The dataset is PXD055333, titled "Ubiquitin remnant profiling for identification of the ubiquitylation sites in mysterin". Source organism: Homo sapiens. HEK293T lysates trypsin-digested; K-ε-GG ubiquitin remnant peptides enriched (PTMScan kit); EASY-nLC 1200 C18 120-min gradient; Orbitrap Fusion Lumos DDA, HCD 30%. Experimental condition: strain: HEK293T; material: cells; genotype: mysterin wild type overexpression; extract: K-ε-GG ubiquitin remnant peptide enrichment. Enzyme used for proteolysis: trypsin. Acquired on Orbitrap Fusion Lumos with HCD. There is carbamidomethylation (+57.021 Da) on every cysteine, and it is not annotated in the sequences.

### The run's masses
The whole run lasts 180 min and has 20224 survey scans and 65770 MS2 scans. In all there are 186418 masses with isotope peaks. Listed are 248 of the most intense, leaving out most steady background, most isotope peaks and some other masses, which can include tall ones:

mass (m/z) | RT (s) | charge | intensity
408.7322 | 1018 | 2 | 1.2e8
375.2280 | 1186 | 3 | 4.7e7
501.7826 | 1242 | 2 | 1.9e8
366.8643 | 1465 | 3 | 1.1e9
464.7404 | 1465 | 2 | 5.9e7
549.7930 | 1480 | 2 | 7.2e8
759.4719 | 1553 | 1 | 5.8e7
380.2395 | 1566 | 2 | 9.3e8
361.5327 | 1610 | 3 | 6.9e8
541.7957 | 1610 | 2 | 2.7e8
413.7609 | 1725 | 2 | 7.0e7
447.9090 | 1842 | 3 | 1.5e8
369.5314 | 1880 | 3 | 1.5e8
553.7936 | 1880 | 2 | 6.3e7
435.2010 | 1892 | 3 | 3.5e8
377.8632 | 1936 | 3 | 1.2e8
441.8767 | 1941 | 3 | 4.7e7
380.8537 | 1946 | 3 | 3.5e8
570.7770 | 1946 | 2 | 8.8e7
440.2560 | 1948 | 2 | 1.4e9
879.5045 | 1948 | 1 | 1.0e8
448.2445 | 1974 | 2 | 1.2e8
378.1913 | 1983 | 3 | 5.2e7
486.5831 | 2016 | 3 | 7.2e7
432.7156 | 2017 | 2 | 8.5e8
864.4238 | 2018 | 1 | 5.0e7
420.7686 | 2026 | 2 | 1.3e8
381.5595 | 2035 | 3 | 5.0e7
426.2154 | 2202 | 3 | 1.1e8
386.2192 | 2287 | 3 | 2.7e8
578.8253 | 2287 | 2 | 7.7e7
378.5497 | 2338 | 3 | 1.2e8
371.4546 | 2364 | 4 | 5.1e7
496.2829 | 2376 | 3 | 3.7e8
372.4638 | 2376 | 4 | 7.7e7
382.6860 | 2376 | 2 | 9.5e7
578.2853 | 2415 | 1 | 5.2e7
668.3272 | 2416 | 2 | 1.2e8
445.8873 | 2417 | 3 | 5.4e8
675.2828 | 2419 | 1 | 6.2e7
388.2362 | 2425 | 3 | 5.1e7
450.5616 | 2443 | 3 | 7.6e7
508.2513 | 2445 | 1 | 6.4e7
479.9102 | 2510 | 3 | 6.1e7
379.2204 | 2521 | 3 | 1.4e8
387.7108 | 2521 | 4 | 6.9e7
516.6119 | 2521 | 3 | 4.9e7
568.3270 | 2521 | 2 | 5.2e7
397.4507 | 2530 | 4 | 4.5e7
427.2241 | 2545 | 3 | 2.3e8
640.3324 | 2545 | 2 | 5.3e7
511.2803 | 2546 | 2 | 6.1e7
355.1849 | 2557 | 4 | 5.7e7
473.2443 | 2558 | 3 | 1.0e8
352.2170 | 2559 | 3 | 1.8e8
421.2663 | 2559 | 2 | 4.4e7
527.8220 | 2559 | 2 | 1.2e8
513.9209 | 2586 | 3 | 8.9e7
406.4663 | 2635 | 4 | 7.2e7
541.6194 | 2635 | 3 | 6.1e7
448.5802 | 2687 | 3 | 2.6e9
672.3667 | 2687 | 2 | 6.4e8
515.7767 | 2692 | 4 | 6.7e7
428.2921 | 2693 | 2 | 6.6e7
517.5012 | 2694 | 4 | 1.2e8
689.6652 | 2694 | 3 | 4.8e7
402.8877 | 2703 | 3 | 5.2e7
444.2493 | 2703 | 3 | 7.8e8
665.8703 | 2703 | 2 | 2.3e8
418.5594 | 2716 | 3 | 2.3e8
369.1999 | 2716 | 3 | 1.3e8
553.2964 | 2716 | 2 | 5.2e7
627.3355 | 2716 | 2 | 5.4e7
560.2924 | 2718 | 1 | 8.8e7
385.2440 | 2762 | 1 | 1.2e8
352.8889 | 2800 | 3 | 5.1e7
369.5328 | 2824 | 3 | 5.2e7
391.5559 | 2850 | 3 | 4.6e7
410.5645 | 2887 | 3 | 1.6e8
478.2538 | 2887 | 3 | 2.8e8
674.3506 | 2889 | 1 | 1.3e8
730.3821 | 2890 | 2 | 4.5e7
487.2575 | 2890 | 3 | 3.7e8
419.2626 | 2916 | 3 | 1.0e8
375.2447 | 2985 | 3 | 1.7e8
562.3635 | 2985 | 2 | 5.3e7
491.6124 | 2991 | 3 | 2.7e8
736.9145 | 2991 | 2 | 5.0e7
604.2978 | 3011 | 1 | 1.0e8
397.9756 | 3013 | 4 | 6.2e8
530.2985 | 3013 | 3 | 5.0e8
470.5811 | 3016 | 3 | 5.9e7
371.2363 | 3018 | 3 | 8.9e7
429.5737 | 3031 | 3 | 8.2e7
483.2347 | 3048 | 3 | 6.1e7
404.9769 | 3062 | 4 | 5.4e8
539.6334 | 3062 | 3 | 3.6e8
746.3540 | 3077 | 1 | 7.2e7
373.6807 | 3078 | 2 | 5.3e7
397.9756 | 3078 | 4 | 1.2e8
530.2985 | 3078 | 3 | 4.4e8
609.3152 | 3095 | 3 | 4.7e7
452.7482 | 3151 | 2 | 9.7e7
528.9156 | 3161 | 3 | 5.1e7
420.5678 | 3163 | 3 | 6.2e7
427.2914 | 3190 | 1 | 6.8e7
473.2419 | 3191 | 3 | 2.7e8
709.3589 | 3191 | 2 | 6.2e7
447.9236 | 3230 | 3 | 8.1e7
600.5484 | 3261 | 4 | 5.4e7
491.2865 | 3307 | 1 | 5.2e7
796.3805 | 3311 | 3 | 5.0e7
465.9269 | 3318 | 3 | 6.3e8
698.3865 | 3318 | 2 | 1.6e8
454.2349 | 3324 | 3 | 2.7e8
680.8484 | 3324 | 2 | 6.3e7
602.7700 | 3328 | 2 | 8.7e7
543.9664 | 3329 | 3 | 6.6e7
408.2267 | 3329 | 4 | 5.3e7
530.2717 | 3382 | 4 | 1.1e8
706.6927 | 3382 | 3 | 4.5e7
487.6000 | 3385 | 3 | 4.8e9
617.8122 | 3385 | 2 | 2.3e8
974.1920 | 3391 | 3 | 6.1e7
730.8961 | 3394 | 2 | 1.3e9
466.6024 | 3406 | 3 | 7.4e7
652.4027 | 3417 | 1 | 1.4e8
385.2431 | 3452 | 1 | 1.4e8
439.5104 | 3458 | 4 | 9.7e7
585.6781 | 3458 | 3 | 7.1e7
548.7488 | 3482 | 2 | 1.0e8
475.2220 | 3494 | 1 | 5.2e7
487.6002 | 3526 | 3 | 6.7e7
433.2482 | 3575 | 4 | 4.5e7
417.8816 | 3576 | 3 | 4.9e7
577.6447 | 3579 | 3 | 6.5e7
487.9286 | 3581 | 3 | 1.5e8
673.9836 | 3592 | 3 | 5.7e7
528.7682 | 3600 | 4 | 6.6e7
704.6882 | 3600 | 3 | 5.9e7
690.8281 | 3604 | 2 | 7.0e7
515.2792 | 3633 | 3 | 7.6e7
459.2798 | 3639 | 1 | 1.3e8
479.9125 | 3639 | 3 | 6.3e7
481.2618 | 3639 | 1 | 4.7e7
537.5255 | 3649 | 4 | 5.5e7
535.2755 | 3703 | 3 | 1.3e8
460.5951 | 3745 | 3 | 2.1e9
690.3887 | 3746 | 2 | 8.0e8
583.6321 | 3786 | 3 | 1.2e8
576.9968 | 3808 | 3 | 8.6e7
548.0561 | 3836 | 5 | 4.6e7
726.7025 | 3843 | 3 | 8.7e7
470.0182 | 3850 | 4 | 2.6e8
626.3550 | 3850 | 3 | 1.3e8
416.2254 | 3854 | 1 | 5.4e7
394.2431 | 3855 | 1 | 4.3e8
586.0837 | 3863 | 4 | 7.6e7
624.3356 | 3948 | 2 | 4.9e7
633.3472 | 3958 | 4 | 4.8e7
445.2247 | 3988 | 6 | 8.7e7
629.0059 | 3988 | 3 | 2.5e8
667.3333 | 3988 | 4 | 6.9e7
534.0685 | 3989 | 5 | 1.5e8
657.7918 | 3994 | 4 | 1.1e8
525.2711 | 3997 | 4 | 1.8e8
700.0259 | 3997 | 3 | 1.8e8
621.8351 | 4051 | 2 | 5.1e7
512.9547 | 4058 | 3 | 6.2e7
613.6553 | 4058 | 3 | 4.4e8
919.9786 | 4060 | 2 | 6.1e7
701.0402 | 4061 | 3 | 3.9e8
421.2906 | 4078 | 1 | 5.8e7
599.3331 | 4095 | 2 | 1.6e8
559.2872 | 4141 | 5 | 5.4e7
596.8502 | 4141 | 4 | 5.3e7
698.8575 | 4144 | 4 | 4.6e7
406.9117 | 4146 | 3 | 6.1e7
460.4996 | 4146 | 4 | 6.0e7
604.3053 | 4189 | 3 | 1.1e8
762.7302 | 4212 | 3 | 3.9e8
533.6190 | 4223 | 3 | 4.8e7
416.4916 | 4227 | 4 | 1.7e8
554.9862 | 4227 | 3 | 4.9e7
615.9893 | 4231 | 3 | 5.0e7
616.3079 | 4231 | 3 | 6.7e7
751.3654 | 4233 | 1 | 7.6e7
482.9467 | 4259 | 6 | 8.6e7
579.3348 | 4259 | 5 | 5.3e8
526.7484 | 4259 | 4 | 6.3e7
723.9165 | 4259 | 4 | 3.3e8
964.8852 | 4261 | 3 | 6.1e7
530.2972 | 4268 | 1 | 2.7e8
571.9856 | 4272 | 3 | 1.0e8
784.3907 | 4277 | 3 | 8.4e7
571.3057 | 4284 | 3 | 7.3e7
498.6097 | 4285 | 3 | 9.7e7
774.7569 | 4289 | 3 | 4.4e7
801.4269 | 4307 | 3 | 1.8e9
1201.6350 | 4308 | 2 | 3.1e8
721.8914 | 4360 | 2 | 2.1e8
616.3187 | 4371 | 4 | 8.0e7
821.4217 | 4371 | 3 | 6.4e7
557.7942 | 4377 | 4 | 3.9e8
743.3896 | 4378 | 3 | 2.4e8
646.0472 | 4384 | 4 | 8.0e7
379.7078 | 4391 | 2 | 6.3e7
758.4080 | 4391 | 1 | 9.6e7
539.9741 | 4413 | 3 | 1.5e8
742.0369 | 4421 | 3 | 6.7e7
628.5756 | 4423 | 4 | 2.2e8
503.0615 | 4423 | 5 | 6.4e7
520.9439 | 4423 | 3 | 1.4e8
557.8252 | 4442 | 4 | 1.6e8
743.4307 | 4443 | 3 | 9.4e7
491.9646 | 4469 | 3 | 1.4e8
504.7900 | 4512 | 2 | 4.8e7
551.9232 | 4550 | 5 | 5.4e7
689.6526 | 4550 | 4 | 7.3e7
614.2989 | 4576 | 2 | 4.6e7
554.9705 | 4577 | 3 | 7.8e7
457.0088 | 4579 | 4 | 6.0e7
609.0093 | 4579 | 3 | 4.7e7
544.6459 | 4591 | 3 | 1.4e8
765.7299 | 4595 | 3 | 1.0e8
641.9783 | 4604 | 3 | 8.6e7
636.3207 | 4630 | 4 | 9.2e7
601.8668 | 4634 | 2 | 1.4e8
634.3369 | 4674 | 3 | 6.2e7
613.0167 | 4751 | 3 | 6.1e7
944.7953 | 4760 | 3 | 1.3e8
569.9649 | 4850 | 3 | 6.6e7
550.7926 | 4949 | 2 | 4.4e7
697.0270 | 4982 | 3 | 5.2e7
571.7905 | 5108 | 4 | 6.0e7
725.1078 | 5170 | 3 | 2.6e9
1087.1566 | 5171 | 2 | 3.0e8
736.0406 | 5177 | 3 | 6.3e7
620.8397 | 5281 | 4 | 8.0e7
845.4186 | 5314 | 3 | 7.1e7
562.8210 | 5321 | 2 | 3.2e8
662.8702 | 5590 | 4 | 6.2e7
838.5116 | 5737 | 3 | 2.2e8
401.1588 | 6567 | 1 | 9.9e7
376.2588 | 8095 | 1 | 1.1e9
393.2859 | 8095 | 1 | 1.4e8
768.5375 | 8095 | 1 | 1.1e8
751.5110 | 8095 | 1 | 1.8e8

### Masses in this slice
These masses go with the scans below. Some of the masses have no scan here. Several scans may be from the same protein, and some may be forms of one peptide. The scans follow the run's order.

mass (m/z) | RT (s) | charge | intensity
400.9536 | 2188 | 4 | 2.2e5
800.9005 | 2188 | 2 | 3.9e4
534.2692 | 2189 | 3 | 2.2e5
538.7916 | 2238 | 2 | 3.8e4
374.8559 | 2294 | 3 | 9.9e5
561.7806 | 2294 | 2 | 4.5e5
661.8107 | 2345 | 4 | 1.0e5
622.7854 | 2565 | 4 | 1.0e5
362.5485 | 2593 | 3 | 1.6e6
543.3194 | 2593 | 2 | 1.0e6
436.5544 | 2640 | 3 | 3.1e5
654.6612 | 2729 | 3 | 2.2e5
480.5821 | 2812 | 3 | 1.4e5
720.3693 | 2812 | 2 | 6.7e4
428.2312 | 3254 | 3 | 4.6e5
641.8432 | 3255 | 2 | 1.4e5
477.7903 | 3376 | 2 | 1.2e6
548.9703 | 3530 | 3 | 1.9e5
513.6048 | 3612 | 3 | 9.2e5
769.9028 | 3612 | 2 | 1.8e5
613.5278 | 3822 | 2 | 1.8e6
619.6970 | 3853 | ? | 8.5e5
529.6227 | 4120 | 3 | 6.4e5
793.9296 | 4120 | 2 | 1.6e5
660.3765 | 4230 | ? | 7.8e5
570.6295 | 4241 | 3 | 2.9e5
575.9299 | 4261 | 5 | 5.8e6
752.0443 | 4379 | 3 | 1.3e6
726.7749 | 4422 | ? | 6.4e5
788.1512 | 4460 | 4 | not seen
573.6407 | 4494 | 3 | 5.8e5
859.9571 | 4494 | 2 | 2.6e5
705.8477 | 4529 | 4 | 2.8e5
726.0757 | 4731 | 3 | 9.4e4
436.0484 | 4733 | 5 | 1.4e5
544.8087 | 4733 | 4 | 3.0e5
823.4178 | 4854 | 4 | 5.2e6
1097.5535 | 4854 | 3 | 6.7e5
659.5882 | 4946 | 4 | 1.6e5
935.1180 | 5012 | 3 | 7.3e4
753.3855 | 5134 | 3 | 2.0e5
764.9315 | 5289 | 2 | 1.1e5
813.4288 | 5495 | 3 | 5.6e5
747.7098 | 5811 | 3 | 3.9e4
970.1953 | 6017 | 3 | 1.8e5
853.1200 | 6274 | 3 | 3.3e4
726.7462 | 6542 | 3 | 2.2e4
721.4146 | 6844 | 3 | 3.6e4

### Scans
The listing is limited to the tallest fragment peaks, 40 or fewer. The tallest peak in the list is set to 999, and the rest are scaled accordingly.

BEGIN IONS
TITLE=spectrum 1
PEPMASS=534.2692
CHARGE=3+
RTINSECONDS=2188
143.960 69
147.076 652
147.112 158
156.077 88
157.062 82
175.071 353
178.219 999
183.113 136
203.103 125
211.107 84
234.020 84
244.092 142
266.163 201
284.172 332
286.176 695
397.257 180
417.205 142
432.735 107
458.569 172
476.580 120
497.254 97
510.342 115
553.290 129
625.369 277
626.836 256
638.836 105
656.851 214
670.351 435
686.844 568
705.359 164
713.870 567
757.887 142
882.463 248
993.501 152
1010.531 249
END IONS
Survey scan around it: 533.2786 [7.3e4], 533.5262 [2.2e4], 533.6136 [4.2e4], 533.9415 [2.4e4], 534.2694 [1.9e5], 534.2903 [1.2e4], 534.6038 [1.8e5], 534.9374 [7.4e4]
Sequences that fit:
1. SSSSK(gg)QEQDLLHK 0.99
Source protein: Myb-binding protein 1A (MYBBP1A, Q9BQG0)
Interpreted peaks: 147.076 a2+ | 147.112 y1+ | 157.062 b2-H2O+ | 175.071 b2+ | 244.092 b3-H2O+ | 266.163 y2-H2O+ | 284.172 y2+ | 397.257 y3+ | 432.735 y7-H2O++ | 497.254 y8-NH3++ | 510.342 y4+ | 625.369 y5+ | 626.836 y9++ | 670.351 y10++ | 705.359 y11-NH3++ | 713.870 y11++ | 882.463 y7+ | 993.501 y8-NH3+ | 1010.531 y8+

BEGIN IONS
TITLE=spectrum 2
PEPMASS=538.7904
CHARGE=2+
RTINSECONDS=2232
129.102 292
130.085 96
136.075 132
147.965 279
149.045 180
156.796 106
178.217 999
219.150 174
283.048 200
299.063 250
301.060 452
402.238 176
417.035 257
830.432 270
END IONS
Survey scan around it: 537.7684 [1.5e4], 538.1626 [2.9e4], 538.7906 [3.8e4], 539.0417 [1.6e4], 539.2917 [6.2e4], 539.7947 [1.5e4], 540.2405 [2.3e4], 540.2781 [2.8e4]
Sequences that fit:
1. VFDAK(gg)PSAK 0.90
Source protein: Heterogeneous nuclear ribonucleoprotein L-like (HNRNPLL, Q8WVV9)
Interpreted peaks: 129.102 y1-H2O+ | 130.085 y1-NH3+ | 219.150 a2+ | 402.238 y4+ | 830.432 y7+

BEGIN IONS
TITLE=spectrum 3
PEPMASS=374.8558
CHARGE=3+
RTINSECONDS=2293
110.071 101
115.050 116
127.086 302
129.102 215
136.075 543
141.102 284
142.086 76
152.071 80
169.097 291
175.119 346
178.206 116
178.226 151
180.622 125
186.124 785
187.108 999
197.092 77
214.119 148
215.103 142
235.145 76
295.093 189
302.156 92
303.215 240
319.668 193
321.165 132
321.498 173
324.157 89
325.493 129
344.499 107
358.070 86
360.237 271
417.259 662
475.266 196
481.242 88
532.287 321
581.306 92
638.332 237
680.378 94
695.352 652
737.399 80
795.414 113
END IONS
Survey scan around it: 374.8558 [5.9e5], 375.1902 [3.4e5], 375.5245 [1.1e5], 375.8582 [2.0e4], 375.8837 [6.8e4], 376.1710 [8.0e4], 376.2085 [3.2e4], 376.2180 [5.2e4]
Sequences that fit:
1. NVDVYDK(gg)R 0.99
Source protein: Eukaryotic translation initiation factor 4 gamma 2 (EIF4G2, P78344)
Interpreted peaks: 136.075 Y immonium | 175.119 y1+ | 186.124 a2+ | 197.092 b2-NH3+ | 214.119 b2+ | 417.259 y2+ | 532.287 y3+ | 695.352 y4+

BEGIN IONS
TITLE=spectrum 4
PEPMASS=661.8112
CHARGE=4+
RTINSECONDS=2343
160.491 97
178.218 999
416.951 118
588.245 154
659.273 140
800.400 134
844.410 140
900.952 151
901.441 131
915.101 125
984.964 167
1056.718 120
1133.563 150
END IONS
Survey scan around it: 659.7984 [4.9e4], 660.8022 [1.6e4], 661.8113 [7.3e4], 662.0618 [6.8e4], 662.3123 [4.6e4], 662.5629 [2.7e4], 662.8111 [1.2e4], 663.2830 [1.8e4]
Sequences that fit:
1. RDDNSAANNSANEK(gg)ERHDAIFR 0.60
Source protein: Eukaryotic translation initiation factor 4 gamma 2 (EIF4G2, P78344), if the peptide is right
Interpreted peaks: 588.245 b5+ | 659.273 b6+ | 800.400 y12++ | 900.952 y14++ | 984.964 y16-NH3++

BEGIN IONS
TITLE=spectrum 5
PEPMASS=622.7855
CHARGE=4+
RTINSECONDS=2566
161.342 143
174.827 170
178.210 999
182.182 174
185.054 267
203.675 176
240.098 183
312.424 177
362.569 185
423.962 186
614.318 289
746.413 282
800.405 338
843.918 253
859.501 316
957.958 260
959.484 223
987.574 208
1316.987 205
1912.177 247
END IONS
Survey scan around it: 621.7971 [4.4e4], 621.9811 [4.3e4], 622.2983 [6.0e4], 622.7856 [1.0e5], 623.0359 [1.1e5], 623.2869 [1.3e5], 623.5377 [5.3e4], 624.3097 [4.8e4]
Sequences that fit:
1. DDNSAANNSANEK(gg)ERHDAIFR 0.60
Source protein: Eukaryotic translation initiation factor 4 gamma 2 (EIF4G2, P78344), if the peptide is right
Interpreted peaks: 800.405 y12++ | 843.918 y13++ | 957.958 y15++

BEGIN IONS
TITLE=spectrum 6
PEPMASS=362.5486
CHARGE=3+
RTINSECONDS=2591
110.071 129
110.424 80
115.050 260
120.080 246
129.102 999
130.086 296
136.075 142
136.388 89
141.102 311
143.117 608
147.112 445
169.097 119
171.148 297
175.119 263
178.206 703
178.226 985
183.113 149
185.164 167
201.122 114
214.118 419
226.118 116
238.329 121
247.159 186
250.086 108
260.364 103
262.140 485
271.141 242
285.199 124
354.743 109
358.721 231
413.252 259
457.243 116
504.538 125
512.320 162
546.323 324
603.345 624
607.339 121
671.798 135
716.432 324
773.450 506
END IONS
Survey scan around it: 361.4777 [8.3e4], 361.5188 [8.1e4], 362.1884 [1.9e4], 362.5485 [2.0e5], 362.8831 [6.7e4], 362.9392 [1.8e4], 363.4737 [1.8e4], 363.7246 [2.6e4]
Sequences that fit:
1. GGVVGIK(gg)VDK 0.99
Source protein: Fructose-bisphosphate aldolase A (ALDOA, P04075)
Interpreted peaks: 115.050 b2+ | 129.102 y1-H2O+ | 130.086 y1-NH3+ | 147.112 y1+ | 214.118 b3+ | 262.140 y2+ | 358.721 y5++ | 413.252 int(GIK(gg)) | 457.243 int(K(gg)VD) | 512.320 int(VGIK(gg)) | 603.345 y4+ | 716.432 y5+ | 773.450 y6+

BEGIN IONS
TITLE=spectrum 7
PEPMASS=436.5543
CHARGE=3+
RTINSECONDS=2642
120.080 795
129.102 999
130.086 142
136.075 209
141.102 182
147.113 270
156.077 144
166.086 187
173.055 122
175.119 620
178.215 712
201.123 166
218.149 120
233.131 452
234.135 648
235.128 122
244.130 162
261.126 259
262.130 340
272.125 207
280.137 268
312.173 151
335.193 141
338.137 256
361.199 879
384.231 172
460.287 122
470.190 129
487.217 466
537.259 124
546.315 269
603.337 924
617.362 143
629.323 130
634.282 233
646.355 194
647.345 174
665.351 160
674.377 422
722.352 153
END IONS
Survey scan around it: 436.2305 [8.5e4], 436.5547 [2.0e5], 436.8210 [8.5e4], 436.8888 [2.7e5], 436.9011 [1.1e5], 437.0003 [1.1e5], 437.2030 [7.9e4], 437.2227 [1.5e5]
Sequences that fit:
1. KDGADFAK(gg)WR 0.99
Source protein: Fructose-bisphosphate aldolase A (ALDOA, P04075) (or a close relative)
Interpreted peaks: 120.080 F immonium | 175.119 y1+ | 244.130 b2+ | 361.199 y2+ | 470.190 b5-NH3+ | 487.217 b5+ | 603.337 y3+ | 634.282 b6+ | 674.377 y4+

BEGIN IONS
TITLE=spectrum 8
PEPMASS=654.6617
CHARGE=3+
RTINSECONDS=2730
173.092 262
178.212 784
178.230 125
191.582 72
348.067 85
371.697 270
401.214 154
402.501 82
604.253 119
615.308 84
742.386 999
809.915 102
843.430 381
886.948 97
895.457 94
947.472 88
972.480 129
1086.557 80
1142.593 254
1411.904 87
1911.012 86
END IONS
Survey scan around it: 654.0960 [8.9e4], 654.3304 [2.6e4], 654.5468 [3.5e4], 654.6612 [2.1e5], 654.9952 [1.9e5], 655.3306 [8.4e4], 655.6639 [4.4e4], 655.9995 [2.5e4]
Sequences that fit:
1. TAGNSEFLGK(gg)TPGQNAQK 0.90
Source protein: Eukaryotic translation initiation factor 4 gamma 2 (EIF4G2, P78344)
Interpreted peaks: 173.092 b2+ | 371.697 y7++ | 401.214 int(GK(gg)T) | 742.386 y7+ | 809.915 y14++ | 843.430 y8+ | 1142.593 y10+

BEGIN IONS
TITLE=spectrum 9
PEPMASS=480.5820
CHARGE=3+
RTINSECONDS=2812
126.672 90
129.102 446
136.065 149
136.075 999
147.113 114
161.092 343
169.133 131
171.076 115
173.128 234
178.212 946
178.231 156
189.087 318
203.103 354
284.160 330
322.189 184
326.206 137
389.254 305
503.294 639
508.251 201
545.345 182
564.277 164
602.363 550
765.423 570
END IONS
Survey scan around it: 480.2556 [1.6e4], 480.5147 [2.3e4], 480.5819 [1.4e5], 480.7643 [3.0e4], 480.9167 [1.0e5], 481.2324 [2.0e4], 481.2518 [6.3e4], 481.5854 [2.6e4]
Sequences that fit:
1. TSLMNQYVNK(gg)K 0.99
Source protein: Ras-related protein Rab-7a (RAB7A, P51149)
Interpreted peaks: 129.102 y1-H2O+ | 136.075 Y immonium | 147.113 y1+ | 161.092 a2+ | 171.076 b2-H2O+ | 189.087 b2+ | 284.160 b3-H2O+ | 389.254 y2+ | 503.294 y3+ | 602.363 y4+ | 765.423 y5+

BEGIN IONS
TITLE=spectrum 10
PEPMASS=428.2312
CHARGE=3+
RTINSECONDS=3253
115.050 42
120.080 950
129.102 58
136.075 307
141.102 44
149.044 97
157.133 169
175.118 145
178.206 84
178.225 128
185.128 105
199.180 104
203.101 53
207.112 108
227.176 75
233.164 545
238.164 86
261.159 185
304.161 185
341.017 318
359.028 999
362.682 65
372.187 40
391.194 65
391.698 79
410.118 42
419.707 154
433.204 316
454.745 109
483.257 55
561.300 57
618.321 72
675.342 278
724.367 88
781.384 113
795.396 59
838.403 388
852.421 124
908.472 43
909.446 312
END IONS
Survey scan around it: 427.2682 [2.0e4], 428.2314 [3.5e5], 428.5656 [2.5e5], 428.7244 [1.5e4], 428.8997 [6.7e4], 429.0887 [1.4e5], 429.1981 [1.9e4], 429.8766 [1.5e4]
Sequences that fit:
1. FLLAYK(gg)EER 0.99
Source protein: DNA polymerase epsilon catalytic subunit A (POLE, Q07864)
Interpreted peaks: 120.080 F immonium | 136.075 Y immonium | 157.133 int(LA-CO) | 175.118 y1+ | 185.128 int(LA) | 199.180 int(LL-CO) | 227.176 int(LL) | 233.164 a2+ | 261.159 b2+ | 304.161 y2+ | 372.187 int(K(gg)E) | 419.707 y5++ | 433.204 y3+ | 675.342 y4+ | 838.403 y5+ | 909.446 y6+

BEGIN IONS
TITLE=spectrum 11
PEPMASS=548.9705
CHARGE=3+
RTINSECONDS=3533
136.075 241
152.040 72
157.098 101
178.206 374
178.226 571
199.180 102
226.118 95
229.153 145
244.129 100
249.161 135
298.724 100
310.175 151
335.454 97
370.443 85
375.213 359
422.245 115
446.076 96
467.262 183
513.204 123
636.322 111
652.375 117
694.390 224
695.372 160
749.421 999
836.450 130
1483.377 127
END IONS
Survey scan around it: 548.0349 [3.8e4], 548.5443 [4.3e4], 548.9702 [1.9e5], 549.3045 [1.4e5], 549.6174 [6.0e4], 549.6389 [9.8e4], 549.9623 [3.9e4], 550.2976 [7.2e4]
Sequences that fit:
1. QIK(gg)LDPSPQTIYK 0.90
Source protein: Eukaryotic translation initiation factor 4 gamma 2 (EIF4G2, P78344)
Interpreted peaks: 136.075 Y immonium | 226.118 int(PQ) | 310.175 y2+ | 375.213 y6++ | 467.262 y8++ | 652.375 y5+ | 694.390 b5-H2O+ | 695.372 b5-NH3+ | 749.421 y6+ | 836.450 y7+

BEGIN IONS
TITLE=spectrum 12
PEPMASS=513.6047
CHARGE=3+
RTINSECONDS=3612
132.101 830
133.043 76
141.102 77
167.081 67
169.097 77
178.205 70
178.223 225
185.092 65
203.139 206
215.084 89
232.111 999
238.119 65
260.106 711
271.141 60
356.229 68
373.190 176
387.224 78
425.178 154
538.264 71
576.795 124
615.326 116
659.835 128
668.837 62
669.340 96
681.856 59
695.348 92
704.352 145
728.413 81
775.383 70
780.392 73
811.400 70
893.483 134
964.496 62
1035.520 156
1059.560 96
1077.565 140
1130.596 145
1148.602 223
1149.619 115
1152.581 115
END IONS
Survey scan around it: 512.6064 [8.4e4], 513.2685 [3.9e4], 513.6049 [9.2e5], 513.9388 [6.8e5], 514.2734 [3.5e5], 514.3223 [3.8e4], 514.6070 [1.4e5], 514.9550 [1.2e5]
Sequences that fit:
1. CVLK(gg)IGEHTPSAL 0.99
Source protein: Fructose-bisphosphate aldolase A (ALDOA, P04075)
Interpreted peaks: 132.101 y1+ | 133.043 a1+ | 167.081 int(PS-H2O) | 185.092 int(PS) | 203.139 y2+ | 232.111 a2+ | 260.106 b2+ | 356.229 int(LK(gg)) | 373.190 b3+ | 387.224 y4+ | 425.178 int(GEHT) | 576.795 b9++ | 615.326 b4+ | 659.835 b11-H2O++ | 668.837 b11++ | 669.340 b11++ iso1 | 695.348 b12-H2O++ | 704.352 b12++ | 728.413 b5+ | 811.400 y8+ | 1148.602 y10-H2O+ | 1152.581 b9+

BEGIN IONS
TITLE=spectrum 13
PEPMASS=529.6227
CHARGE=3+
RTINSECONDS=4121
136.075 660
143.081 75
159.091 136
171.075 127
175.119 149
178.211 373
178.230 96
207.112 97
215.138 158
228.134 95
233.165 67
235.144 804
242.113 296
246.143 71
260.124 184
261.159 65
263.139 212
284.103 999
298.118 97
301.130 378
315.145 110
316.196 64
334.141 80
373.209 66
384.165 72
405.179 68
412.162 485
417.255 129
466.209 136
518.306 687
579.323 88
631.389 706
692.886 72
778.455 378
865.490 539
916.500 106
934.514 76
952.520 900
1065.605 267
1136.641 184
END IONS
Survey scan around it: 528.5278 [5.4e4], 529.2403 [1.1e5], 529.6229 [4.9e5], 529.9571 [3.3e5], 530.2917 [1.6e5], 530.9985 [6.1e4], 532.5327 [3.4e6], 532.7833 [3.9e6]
Sequences that fit:
1. VYSTALSSFLTK(gg)R 0.99
Source protein: Myb-binding protein 1A (MYBBP1A, Q9BQG0)
Interpreted peaks: 136.075 Y immonium | 175.119 y1+ | 215.138 int(LT) | 233.165 int(FL-CO) | 235.144 a2+ | 242.113 int(STA-H2O) | 260.124 int(STA) | 261.159 int(FL) | 263.139 b2+ | 316.196 y4++ | 373.209 int(STAL) | 417.255 y2+ | 518.306 y3+ | 631.389 y4+ | 778.455 y5+ | 865.490 y6+ | 934.514 y7-H2O+ | 952.520 y7+ | 1065.605 y8+ | 1136.641 y9+

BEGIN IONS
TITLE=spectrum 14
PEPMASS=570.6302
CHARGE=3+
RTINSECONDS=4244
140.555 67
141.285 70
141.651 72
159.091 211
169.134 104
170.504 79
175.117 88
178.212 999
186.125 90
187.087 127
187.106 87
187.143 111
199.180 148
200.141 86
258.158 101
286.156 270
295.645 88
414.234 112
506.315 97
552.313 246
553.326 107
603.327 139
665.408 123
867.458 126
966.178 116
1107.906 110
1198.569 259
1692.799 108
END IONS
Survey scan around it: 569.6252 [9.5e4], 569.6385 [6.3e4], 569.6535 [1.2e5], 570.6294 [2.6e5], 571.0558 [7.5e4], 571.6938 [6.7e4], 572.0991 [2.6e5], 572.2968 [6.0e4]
Sequences that fit:
1. VWILTDDSDIYK(gg)K 0.80
2. VWILTDDSDIYKK(gg) 0.10
Source protein: WD repeat-containing protein 75 (WDR75, Q8IWA0)
Interpreted peaks (top candidate): 159.091 W immonium | 258.158 a2+ | 286.156 b2+ | 552.313 y3+ | 665.408 y4+ | 867.458 y6+ | 1198.569 y9+

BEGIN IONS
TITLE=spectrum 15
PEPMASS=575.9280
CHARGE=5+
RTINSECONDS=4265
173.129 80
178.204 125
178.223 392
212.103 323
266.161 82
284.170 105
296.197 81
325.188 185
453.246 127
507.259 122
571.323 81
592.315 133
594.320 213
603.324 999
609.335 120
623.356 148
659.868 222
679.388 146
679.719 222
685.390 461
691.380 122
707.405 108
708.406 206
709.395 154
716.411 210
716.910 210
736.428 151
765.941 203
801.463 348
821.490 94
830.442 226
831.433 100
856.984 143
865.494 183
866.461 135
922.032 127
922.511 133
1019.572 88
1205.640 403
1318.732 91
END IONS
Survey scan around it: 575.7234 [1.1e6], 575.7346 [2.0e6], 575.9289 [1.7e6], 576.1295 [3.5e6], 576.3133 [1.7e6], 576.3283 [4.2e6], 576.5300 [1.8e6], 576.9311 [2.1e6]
Sequences that fit: no confident match

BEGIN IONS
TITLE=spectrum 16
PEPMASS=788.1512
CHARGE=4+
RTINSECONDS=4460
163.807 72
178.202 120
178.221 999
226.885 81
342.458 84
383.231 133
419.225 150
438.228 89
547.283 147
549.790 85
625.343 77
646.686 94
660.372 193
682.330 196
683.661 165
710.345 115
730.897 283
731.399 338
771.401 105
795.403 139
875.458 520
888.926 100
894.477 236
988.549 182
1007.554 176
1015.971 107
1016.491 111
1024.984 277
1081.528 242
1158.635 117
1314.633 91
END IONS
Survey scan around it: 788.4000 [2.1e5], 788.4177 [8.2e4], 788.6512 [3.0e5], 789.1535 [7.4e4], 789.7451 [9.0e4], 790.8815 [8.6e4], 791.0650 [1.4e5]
Sequences that fit:
1. FMK(gg)SQGLSQLYHNQSQGLLSQLQGQSK 0.90
Source protein: Eukaryotic translation initiation factor 4 gamma 2 (EIF4G2, P78344)
Interpreted peaks: 419.225 y4+ | 438.228 y8++ | 547.283 y5+ | 660.372 y6+ | 683.661 b17+++ | 771.401 y7-NH3+ | 875.458 y8+ | 888.926 b14++ | 988.549 y9+ | 1015.971 b17-H2O++ | 1024.984 b17++ | 1081.528 b18++ | 1158.635 y11+

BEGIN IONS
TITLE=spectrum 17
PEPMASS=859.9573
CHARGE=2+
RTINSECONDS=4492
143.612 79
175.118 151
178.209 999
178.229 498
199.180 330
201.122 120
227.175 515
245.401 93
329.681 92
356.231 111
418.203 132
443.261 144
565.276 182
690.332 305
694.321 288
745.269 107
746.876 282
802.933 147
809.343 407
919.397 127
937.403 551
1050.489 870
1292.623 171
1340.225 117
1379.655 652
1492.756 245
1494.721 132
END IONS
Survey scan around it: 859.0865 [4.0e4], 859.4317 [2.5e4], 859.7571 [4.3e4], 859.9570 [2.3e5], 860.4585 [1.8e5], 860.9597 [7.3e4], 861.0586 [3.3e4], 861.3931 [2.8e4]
Sequences that fit:
1. LLISK(gg)LQDEFENR 0.99
Source protein: Eukaryotic translation initiation factor 4 gamma 2 (EIF4G2, P78344)
Interpreted peaks: 175.118 y1+ | 199.180 a2+ | 201.122 int(IS) | 227.175 b2+ | 356.231 int(K(gg)L) | 418.203 y3+ | 443.261 int(ISK(gg)) | 565.276 y4+ | 690.332 y10++ | 694.321 y5+ | 746.876 y11++ | 809.343 y6+ | 919.397 y7-H2O+ | 937.403 y7+ | 1050.489 y8+ | 1292.623 y9+ | 1379.655 y10+ | 1492.756 y11+

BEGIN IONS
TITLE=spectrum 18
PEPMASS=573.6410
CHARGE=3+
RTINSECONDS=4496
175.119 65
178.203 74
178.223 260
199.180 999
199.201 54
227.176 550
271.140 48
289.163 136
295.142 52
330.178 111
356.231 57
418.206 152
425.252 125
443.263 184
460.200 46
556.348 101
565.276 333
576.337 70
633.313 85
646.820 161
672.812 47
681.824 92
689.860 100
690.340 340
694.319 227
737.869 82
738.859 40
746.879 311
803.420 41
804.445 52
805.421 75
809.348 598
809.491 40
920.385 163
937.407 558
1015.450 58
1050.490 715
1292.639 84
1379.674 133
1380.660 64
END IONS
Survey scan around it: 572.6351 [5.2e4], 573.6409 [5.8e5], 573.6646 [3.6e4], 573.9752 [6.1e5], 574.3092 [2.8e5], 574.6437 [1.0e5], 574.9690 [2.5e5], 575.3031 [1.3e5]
Same neutral mass as scan 17, in a different charge state and at about the same time. Recurring here: that scan's y5+, y6+, y7+, y8+, y9+, y10+, y10++ and y11++.
Sequences that fit:
1. LLISK(gg)LQDEFENR 0.99
Source protein: Eukaryotic translation initiation factor 4 gamma 2 (EIF4G2, P78344)
Interpreted peaks: 175.119 y1+ | 199.180 a2+ | 227.176 b2+ | 289.163 y2+ | 330.178 int(SK(gg)) | 356.231 int(K(gg)L) | 418.206 y3+ | 425.252 int(ISK(gg)-H2O) | 443.263 int(ISK(gg)) | 460.200 y7-H2O++ | 556.348 int(LISK(gg)) | 565.276 y4+ | 646.820 y9++ | 681.824 y10-NH3++ | 690.340 y10++ | 694.319 y5+ | 737.869 y11-H2O++ | 746.879 y11++ | 803.420 y12++ | 809.348 y6+ | 920.385 y7-NH3+ | 937.407 y7+ | 1050.490 y8+ | 1292.639 y9+ | 1379.674 y10+

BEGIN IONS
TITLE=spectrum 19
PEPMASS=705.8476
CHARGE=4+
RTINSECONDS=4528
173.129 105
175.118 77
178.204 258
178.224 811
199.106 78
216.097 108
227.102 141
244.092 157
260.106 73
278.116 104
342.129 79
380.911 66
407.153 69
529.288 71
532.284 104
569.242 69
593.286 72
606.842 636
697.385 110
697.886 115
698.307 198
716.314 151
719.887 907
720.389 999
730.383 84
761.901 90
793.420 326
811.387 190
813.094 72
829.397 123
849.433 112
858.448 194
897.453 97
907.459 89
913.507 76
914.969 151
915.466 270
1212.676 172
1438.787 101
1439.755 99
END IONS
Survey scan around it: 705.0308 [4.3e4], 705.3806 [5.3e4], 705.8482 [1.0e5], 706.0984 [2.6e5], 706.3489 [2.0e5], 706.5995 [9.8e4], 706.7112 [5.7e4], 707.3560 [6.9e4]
Sequences that fit:
1. QETEVELYNEFPEPIK(gg)LDKNDR 0.85
2. QETEVELYNEFPEPIKLDK(gg)NDR 0.05
Source protein: Ras-related protein Rab-7a (RAB7A, P51149)
Interpreted peaks (top candidate): 175.118 y1+ | 216.097 int(NE-CO) | 227.102 int(PE) | 244.092 int(NE) | 278.116 int(YN) | 342.129 b3-NH3+ | 529.288 y12+++ | 532.284 y4+ | 606.842 y9++ | 698.307 b6-H2O+ | 716.314 b6+ | 719.887 y11++ | 720.389 y11++ iso1 | 793.420 y12++ | 811.387 b7-H2O+ | 829.397 b7+ | 849.433 y13-NH3++ | 914.969 y14++ | 915.466 y14++ iso1 | 1212.676 y9+ | 1438.787 y11+

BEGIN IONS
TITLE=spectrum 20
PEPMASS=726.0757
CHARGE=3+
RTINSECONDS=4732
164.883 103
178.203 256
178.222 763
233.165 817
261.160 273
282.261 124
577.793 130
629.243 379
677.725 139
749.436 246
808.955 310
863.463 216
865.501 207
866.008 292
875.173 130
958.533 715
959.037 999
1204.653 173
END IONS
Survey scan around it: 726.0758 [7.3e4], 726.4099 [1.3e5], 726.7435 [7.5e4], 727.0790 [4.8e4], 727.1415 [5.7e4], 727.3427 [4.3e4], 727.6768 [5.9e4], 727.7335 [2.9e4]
Sequences that fit:
1. FIGELGK(gg)LDLIHESILHK 0.90
Source protein: Eukaryotic translation initiation factor 4 gamma 2 (EIF4G2, P78344)
Interpreted peaks: 233.165 a2+ | 261.160 b2+ | 808.955 y13++ | 863.463 y7+ | 865.501 y14++ | 866.008 y14++ iso1 | 958.533 y16++ | 959.037 y16++ iso1 | 1204.653 y10+

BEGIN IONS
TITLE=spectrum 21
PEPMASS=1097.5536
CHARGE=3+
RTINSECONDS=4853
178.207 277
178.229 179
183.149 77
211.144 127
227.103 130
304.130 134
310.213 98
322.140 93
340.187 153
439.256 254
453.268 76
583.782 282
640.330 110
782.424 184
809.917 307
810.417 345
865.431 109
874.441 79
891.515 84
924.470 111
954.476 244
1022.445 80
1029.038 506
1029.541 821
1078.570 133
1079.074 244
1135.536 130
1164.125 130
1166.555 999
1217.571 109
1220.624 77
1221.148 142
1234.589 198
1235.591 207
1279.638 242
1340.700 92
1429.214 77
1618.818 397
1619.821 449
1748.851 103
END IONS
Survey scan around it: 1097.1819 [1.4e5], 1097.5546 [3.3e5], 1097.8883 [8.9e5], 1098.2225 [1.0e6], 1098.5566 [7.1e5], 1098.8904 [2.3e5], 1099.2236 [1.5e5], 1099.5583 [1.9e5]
Sequences that fit:
1. YASICQQNGIVPIVEPEILPDGDHDLK(gg)R 0.90
Source protein: Fructose-bisphosphate aldolase A (ALDOA, P04075) (or a close relative)
Interpreted peaks: 183.149 int(PI-CO) | 211.144 int(PI) | 227.103 int(EP) | 304.130 b3-H2O+ | 310.213 int(IVP) | 322.140 b3+ | 340.187 int(PEI) | 439.256 int(PIVE) | 453.268 int(PEIL) | 583.782 y9++ | 640.330 y10++ | 782.424 y5+ | 809.917 y13++ | 810.417 y13++ iso1 | 865.431 y14-H2O++ | 874.441 y14++ | 954.476 y7+ | 1022.445 b9+ | 1029.038 y17++ | 1029.541 y17++ iso1 | 1078.570 y18++ | 1079.074 y18++ iso1 | 1166.555 y9+ | 1217.571 b11-NH3+ | 1234.589 b11+ | 1235.591 b11+ iso1 | 1279.638 y10+ | 1618.818 y13+ | 1619.821 y13+ iso1

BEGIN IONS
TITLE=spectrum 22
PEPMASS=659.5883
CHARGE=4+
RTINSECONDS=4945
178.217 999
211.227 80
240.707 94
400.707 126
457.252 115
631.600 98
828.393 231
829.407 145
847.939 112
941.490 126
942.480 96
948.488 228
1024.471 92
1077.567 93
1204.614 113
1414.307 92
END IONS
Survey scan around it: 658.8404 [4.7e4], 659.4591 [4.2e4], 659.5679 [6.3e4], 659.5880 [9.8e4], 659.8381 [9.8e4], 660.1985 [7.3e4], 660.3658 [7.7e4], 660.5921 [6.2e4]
Sequences that fit:
1. LQDREWLTELFQQSK(gg)VNMQK 0.60
Source protein: Eukaryotic translation initiation factor 4 gamma 2 (EIF4G2, P78344), if the peptide is right
Interpreted peaks: 828.393 b6+ | 847.939 y13++ | 941.490 b7+ | 948.488 y7+ | 1204.614 y9+

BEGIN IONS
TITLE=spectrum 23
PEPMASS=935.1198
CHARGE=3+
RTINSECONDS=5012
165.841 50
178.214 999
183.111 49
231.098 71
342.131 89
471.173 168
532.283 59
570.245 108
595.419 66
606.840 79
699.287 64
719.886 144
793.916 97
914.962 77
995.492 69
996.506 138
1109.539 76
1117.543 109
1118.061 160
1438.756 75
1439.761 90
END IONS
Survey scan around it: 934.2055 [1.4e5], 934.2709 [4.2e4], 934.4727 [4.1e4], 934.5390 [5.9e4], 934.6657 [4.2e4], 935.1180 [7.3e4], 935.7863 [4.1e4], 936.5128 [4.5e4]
Relative to scan 19, this peptide measures about 17.02 Da lighter. The peaks in common include that scan's y4+, y9++, y11+, y11++ and y14++. Moved by the same mass: scan 19's b6+ to 699.287.
Sequences that fit:
1. (pyro)-QETEVELYNEFPEPIK(gg)LDKNDR 0.80
2. (pyro)-QETEVELYNEFPEPIKLDK(gg)NDR 0.10
Source protein: Ras-related protein Rab-7a (RAB7A, P51149)
Interpreted peaks (top candidate): 342.131 b3+ | 471.173 b4+ | 532.283 y4+ | 570.245 b5+ | 606.840 y9++ | 699.287 b6+ | 719.886 y11++ | 914.962 y14++ | 996.506 y15++ | 1117.543 y17++ | 1438.756 y11+ | 1439.761 y11+ iso1

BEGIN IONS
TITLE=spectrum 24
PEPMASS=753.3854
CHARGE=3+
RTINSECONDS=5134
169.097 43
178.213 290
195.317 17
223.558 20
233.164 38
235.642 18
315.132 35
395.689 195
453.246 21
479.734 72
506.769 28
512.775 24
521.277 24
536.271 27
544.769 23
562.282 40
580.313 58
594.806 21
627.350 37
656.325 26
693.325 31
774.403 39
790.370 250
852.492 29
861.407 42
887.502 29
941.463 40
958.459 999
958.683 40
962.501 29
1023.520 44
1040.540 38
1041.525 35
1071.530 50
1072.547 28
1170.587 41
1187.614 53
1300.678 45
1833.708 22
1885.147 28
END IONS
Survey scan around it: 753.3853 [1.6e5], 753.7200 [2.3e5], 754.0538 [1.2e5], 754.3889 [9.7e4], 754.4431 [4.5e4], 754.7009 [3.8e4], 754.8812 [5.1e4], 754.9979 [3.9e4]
Sequences that fit:
1. QDAVK(gg)DLGVFIPAPMAQGMR 0.99
Source protein: Eukaryotic translation initiation factor 4 gamma 2 (EIF4G2, P78344)
Interpreted peaks: 169.097 int(PA) | 315.132 b3+ | 395.689 y7++ | 479.734 y9++ | 536.271 y10++ | 562.282 y5+ | 656.325 b5+ | 693.325 y6+ | 774.403 b14-H2O++ | 790.370 y7+ | 861.407 y8+ | 941.463 b8+ | 958.459 y9+ | 1023.520 b9-NH3+ | 1040.540 b9+ | 1071.530 y10+ | 1170.587 b10-NH3+ | 1187.614 b10+ | 1300.678 b11+

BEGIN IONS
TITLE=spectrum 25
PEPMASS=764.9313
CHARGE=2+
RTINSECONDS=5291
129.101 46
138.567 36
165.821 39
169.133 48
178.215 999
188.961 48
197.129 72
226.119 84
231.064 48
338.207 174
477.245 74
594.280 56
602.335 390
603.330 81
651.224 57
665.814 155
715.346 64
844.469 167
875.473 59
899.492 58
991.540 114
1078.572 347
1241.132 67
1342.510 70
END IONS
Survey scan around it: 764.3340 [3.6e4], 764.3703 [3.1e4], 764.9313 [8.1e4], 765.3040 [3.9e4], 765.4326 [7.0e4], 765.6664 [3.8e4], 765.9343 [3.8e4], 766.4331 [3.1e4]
Sequences that fit:
1. (pyro)-QLLLSFK(gg)PVMQK 0.90
Source protein: Eukaryotic translation initiation factor 4 gamma 2 (EIF4G2, P78344)
Interpreted peaks: 129.101 y1-H2O+ | 197.129 a2+ | 338.207 b3+ | 477.245 int(SFK(gg)) | 602.335 y5+ | 844.469 y6+ | 991.540 y7+ | 1078.572 y8+

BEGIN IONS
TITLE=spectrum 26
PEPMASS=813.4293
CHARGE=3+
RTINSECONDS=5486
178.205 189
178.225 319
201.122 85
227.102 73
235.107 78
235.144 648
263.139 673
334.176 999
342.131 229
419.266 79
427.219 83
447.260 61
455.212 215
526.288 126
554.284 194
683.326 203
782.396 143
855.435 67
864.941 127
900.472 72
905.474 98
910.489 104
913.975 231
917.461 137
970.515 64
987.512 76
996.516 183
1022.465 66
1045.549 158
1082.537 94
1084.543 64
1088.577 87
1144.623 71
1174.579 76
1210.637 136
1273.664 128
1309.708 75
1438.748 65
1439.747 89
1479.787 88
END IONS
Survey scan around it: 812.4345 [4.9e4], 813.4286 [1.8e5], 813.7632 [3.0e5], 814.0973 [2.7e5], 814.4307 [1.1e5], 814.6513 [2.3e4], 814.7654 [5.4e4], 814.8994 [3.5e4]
Sequences that fit:
1. VYALQPLDHEELELLQFQPR 0.60
Source protein: Isoform 2 of Protocadherin alpha-10 (PCDHA10, Q9Y5I2-2), if the peptide is right
Interpreted peaks: 235.107 int(YA) | 235.144 a2+ | 263.139 b2+ | 334.176 b3+ | 419.266 a4+ | 447.260 b4+ | 900.472 b8+ | 987.512 y16-H2O++ | 996.516 y16++ | 1088.577 y18++

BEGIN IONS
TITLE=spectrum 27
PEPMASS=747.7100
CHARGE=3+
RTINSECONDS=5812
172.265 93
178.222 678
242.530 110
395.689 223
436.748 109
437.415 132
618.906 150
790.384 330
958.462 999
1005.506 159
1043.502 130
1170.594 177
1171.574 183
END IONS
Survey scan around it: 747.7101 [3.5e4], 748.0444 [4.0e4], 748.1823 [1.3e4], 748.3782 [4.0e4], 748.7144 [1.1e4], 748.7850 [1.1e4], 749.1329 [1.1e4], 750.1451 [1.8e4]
Compared with scan 24, the neutral mass is about 17.03 Da lighter. Shared peaks include that scan's y7+, y7++ and y9+. Moved by the same mass: that scan's b10+ to 1170.594.
Sequences that fit:
1. (pyro)-QDAVK(gg)DLGVFIPAPMAQGMR 0.60
Source protein: Eukaryotic translation initiation factor 4 gamma 2 (EIF4G2, P78344), if the peptide is right
Interpreted peaks: 395.689 y7++ | 790.384 y7+ | 958.462 y9+ | 1005.506 b9-H2O+ | 1170.594 b10+

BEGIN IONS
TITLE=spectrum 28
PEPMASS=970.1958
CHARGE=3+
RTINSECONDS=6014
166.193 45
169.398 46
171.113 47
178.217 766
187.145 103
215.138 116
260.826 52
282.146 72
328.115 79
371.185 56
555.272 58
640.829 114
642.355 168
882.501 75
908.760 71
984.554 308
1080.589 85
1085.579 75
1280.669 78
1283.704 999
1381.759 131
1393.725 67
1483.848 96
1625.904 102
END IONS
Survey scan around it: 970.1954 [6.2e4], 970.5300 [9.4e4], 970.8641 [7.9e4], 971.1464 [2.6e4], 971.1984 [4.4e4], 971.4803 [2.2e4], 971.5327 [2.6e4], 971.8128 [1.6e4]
Sequences that fit:
1. LTPTSK(gg)QLLAEESLPTTPFYFILGK 0.60
Source protein: WD repeat-containing protein 75 (WDR75, Q8IWA0), if the peptide is right
Interpreted peaks: 171.113 int(LG) | 187.145 a2+ | 215.138 b2+ | 642.355 y11++ | 984.554 y8+ | 1283.704 y11+ | 1381.759 b24++ | 1483.848 y13+ | 1625.904 b14+

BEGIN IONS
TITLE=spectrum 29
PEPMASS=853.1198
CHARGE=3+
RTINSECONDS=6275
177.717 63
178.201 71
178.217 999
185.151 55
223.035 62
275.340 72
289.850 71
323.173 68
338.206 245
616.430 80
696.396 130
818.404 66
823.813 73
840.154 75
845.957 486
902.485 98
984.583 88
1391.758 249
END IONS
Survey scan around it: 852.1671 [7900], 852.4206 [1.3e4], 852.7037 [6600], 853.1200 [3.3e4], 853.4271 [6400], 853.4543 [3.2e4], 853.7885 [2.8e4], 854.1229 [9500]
Sequences that fit:
1. (pyro)-QLLAEESLPTTPFYFILGK(gg)HR 0.90
Source protein: WD repeat-containing protein 75 (WDR75, Q8IWA0)
Interpreted peaks: 338.206 b3+ | 696.396 y10++ | 845.957 y13++ | 902.485 y14++ | 984.583 y7+ | 1391.758 y10+

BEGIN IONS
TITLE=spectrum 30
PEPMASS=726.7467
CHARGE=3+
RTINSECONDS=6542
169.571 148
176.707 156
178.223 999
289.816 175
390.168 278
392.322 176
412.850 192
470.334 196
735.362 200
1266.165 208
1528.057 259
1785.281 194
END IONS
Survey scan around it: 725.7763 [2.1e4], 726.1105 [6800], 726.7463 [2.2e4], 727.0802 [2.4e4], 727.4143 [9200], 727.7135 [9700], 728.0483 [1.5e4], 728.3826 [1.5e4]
Sequences that fit:
1. M(ox)LEILEGK(gg)GLSFLFPLLK 0.60
Source protein: Eukaryotic translation initiation factor 4 gamma 2 (EIF4G2, P78344), if the peptide is right
Interpreted peaks: 390.168 b3+ | 470.334 y4+

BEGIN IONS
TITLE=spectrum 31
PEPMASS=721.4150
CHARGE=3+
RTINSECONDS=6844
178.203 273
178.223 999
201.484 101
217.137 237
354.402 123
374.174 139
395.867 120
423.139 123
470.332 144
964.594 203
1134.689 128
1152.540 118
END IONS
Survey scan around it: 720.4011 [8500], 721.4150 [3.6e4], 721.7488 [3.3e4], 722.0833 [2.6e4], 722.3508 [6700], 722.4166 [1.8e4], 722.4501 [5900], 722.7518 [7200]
Sequences that fit:
1. MLEILEGK(gg)GLSFLFPLLK 0.60
Source protein: Eukaryotic translation initiation factor 4 gamma 2 (EIF4G2, P78344), if the peptide is right
Interpreted peaks: 217.137 a2+ | 374.174 b3+ | 470.332 y4+ | 964.594 y8+ | 1134.689 y10+

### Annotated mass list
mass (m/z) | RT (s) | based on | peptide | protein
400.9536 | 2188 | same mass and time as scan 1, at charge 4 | SSSSK(gg)QEQDLLHK | MYBBP1A
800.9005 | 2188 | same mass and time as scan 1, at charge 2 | SSSSK(gg)QEQDLLHK | MYBBP1A
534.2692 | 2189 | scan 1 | SSSSK(gg)QEQDLLHK | MYBBP1A
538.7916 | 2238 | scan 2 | VFDAK(gg)PSAK | HNRNPLL
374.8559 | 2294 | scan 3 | NVDVYDK(gg)R | EIF4G2
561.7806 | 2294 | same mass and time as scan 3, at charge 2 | NVDVYDK(gg)R | EIF4G2
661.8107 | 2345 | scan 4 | RDDNSAANNSANEK(gg)ERHDAIFR (uncertain) | EIF4G2, if the peptide is right
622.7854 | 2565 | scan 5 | DDNSAANNSANEK(gg)ERHDAIFR (uncertain) | EIF4G2, if the peptide is right
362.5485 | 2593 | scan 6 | GGVVGIK(gg)VDK | ALDOA
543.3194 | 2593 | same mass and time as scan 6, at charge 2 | GGVVGIK(gg)VDK | ALDOA
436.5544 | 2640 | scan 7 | KDGADFAK(gg)WR | ALDOA (or a close relative)
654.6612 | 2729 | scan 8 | TAGNSEFLGK(gg)TPGQNAQK | EIF4G2
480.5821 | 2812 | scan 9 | TSLMNQYVNK(gg)K | RAB7A
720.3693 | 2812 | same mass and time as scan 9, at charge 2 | TSLMNQYVNK(gg)K | RAB7A
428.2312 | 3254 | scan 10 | FLLAYK(gg)EER | POLE
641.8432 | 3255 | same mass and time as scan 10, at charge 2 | FLLAYK(gg)EER | POLE
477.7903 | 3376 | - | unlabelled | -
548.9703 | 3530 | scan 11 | QIK(gg)LDPSPQTIYK | EIF4G2
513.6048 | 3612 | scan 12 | CVLK(gg)IGEHTPSAL | ALDOA
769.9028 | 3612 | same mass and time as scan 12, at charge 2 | CVLK(gg)IGEHTPSAL | ALDOA
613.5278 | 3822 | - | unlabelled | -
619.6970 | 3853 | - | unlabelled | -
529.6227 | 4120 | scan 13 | VYSTALSSFLTK(gg)R | MYBBP1A
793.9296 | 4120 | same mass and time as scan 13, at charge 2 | VYSTALSSFLTK(gg)R | MYBBP1A
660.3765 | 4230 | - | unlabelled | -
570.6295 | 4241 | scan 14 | VWILTDDSDIYK(gg)K (site uncertain) | WDR75
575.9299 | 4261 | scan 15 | unlabelled | -
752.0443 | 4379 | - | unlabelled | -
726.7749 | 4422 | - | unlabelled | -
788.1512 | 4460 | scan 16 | FMK(gg)SQGLSQLYHNQSQGLLSQLQGQSK | EIF4G2
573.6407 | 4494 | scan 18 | LLISK(gg)LQDEFENR | EIF4G2
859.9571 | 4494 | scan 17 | LLISK(gg)LQDEFENR | EIF4G2
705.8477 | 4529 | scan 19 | QETEVELYNEFPEPIK(gg)LDKNDR (site uncertain) | RAB7A
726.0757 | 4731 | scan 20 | FIGELGK(gg)LDLIHESILHK | EIF4G2
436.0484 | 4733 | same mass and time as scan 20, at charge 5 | FIGELGK(gg)LDLIHESILHK | EIF4G2
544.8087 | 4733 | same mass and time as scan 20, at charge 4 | FIGELGK(gg)LDLIHESILHK | EIF4G2
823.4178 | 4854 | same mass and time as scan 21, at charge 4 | YASICQQNGIVPIVEPEILPDGDHDLK(gg)R | ALDOA (or a close relative)
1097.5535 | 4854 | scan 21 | YASICQQNGIVPIVEPEILPDGDHDLK(gg)R | ALDOA (or a close relative)
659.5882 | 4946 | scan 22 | LQDREWLTELFQQSK(gg)VNMQK (uncertain) | EIF4G2, if the peptide is right
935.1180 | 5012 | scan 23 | (pyro)-QETEVELYNEFPEPIK(gg)LDKNDR (site uncertain) | RAB7A
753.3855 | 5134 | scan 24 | QDAVK(gg)DLGVFIPAPMAQGMR | EIF4G2
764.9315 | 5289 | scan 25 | (pyro)-QLLLSFK(gg)PVMQK | EIF4G2
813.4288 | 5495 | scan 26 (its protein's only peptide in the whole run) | VYALQPLDHEELELLQFQPR (uncertain) | PCDHA10, if the peptide is right (rests on one peptide)
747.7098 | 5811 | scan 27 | (pyro)-QDAVK(gg)DLGVFIPAPMAQGMR (uncertain) | EIF4G2, if the peptide is right
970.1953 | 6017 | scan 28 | LTPTSK(gg)QLLAEESLPTTPFYFILGK (uncertain) | WDR75, if the peptide is right
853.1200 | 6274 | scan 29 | (pyro)-QLLAEESLPTTPFYFILGK(gg)HR | WDR75
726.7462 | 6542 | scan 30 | M(ox)LEILEGK(gg)GLSFLFPLLK (uncertain) | EIF4G2, if the peptide is right
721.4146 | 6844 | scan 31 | MLEILEGK(gg)GLSFLFPLLK (uncertain) | EIF4G2, if the peptide is right

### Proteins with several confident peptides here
- Scans 1 and 13: 2 peptides of Myb-binding protein 1A (MYBBP1A, Q9BQG0). These scans cover residues 862-874 and 977-989 of its 1328 residues.
- Scans 3, 8, 11, 16, 17, 18, 20, 24 and 25: 8 peptides of Eukaryotic translation initiation factor 4 gamma 2 (EIF4G2, P78344). These scans cover residues 32-49, 166-178, 181-188, 213-230, 328-347, 429-455, 740-752 and 807-818 of its 907 residues. Scans 4, 5, 22, 27, 30 and 31 may belong here too.
- Scans 6, 7, 12 and 21: 4 peptides of Fructose-bisphosphate aldolase A (ALDOA, P04075). These scans cover residues 102-111, 140-162 and 174-201 of its 364 residues. 2 of the peptides could also come from a close relative.
- Scans 9, 19 and 23: 2 peptides of Ras-related protein Rab-7a (RAB7A, P51149). These scans cover residues 22-32 and 176-197 of its 207 residues.
- Scans 14 and 29: 2 peptides of WD repeat-containing protein 75 (WDR75, Q8IWA0). These scans cover residues 472-484 and 683-703 of its 830 residues. Scan 28 may belong here too.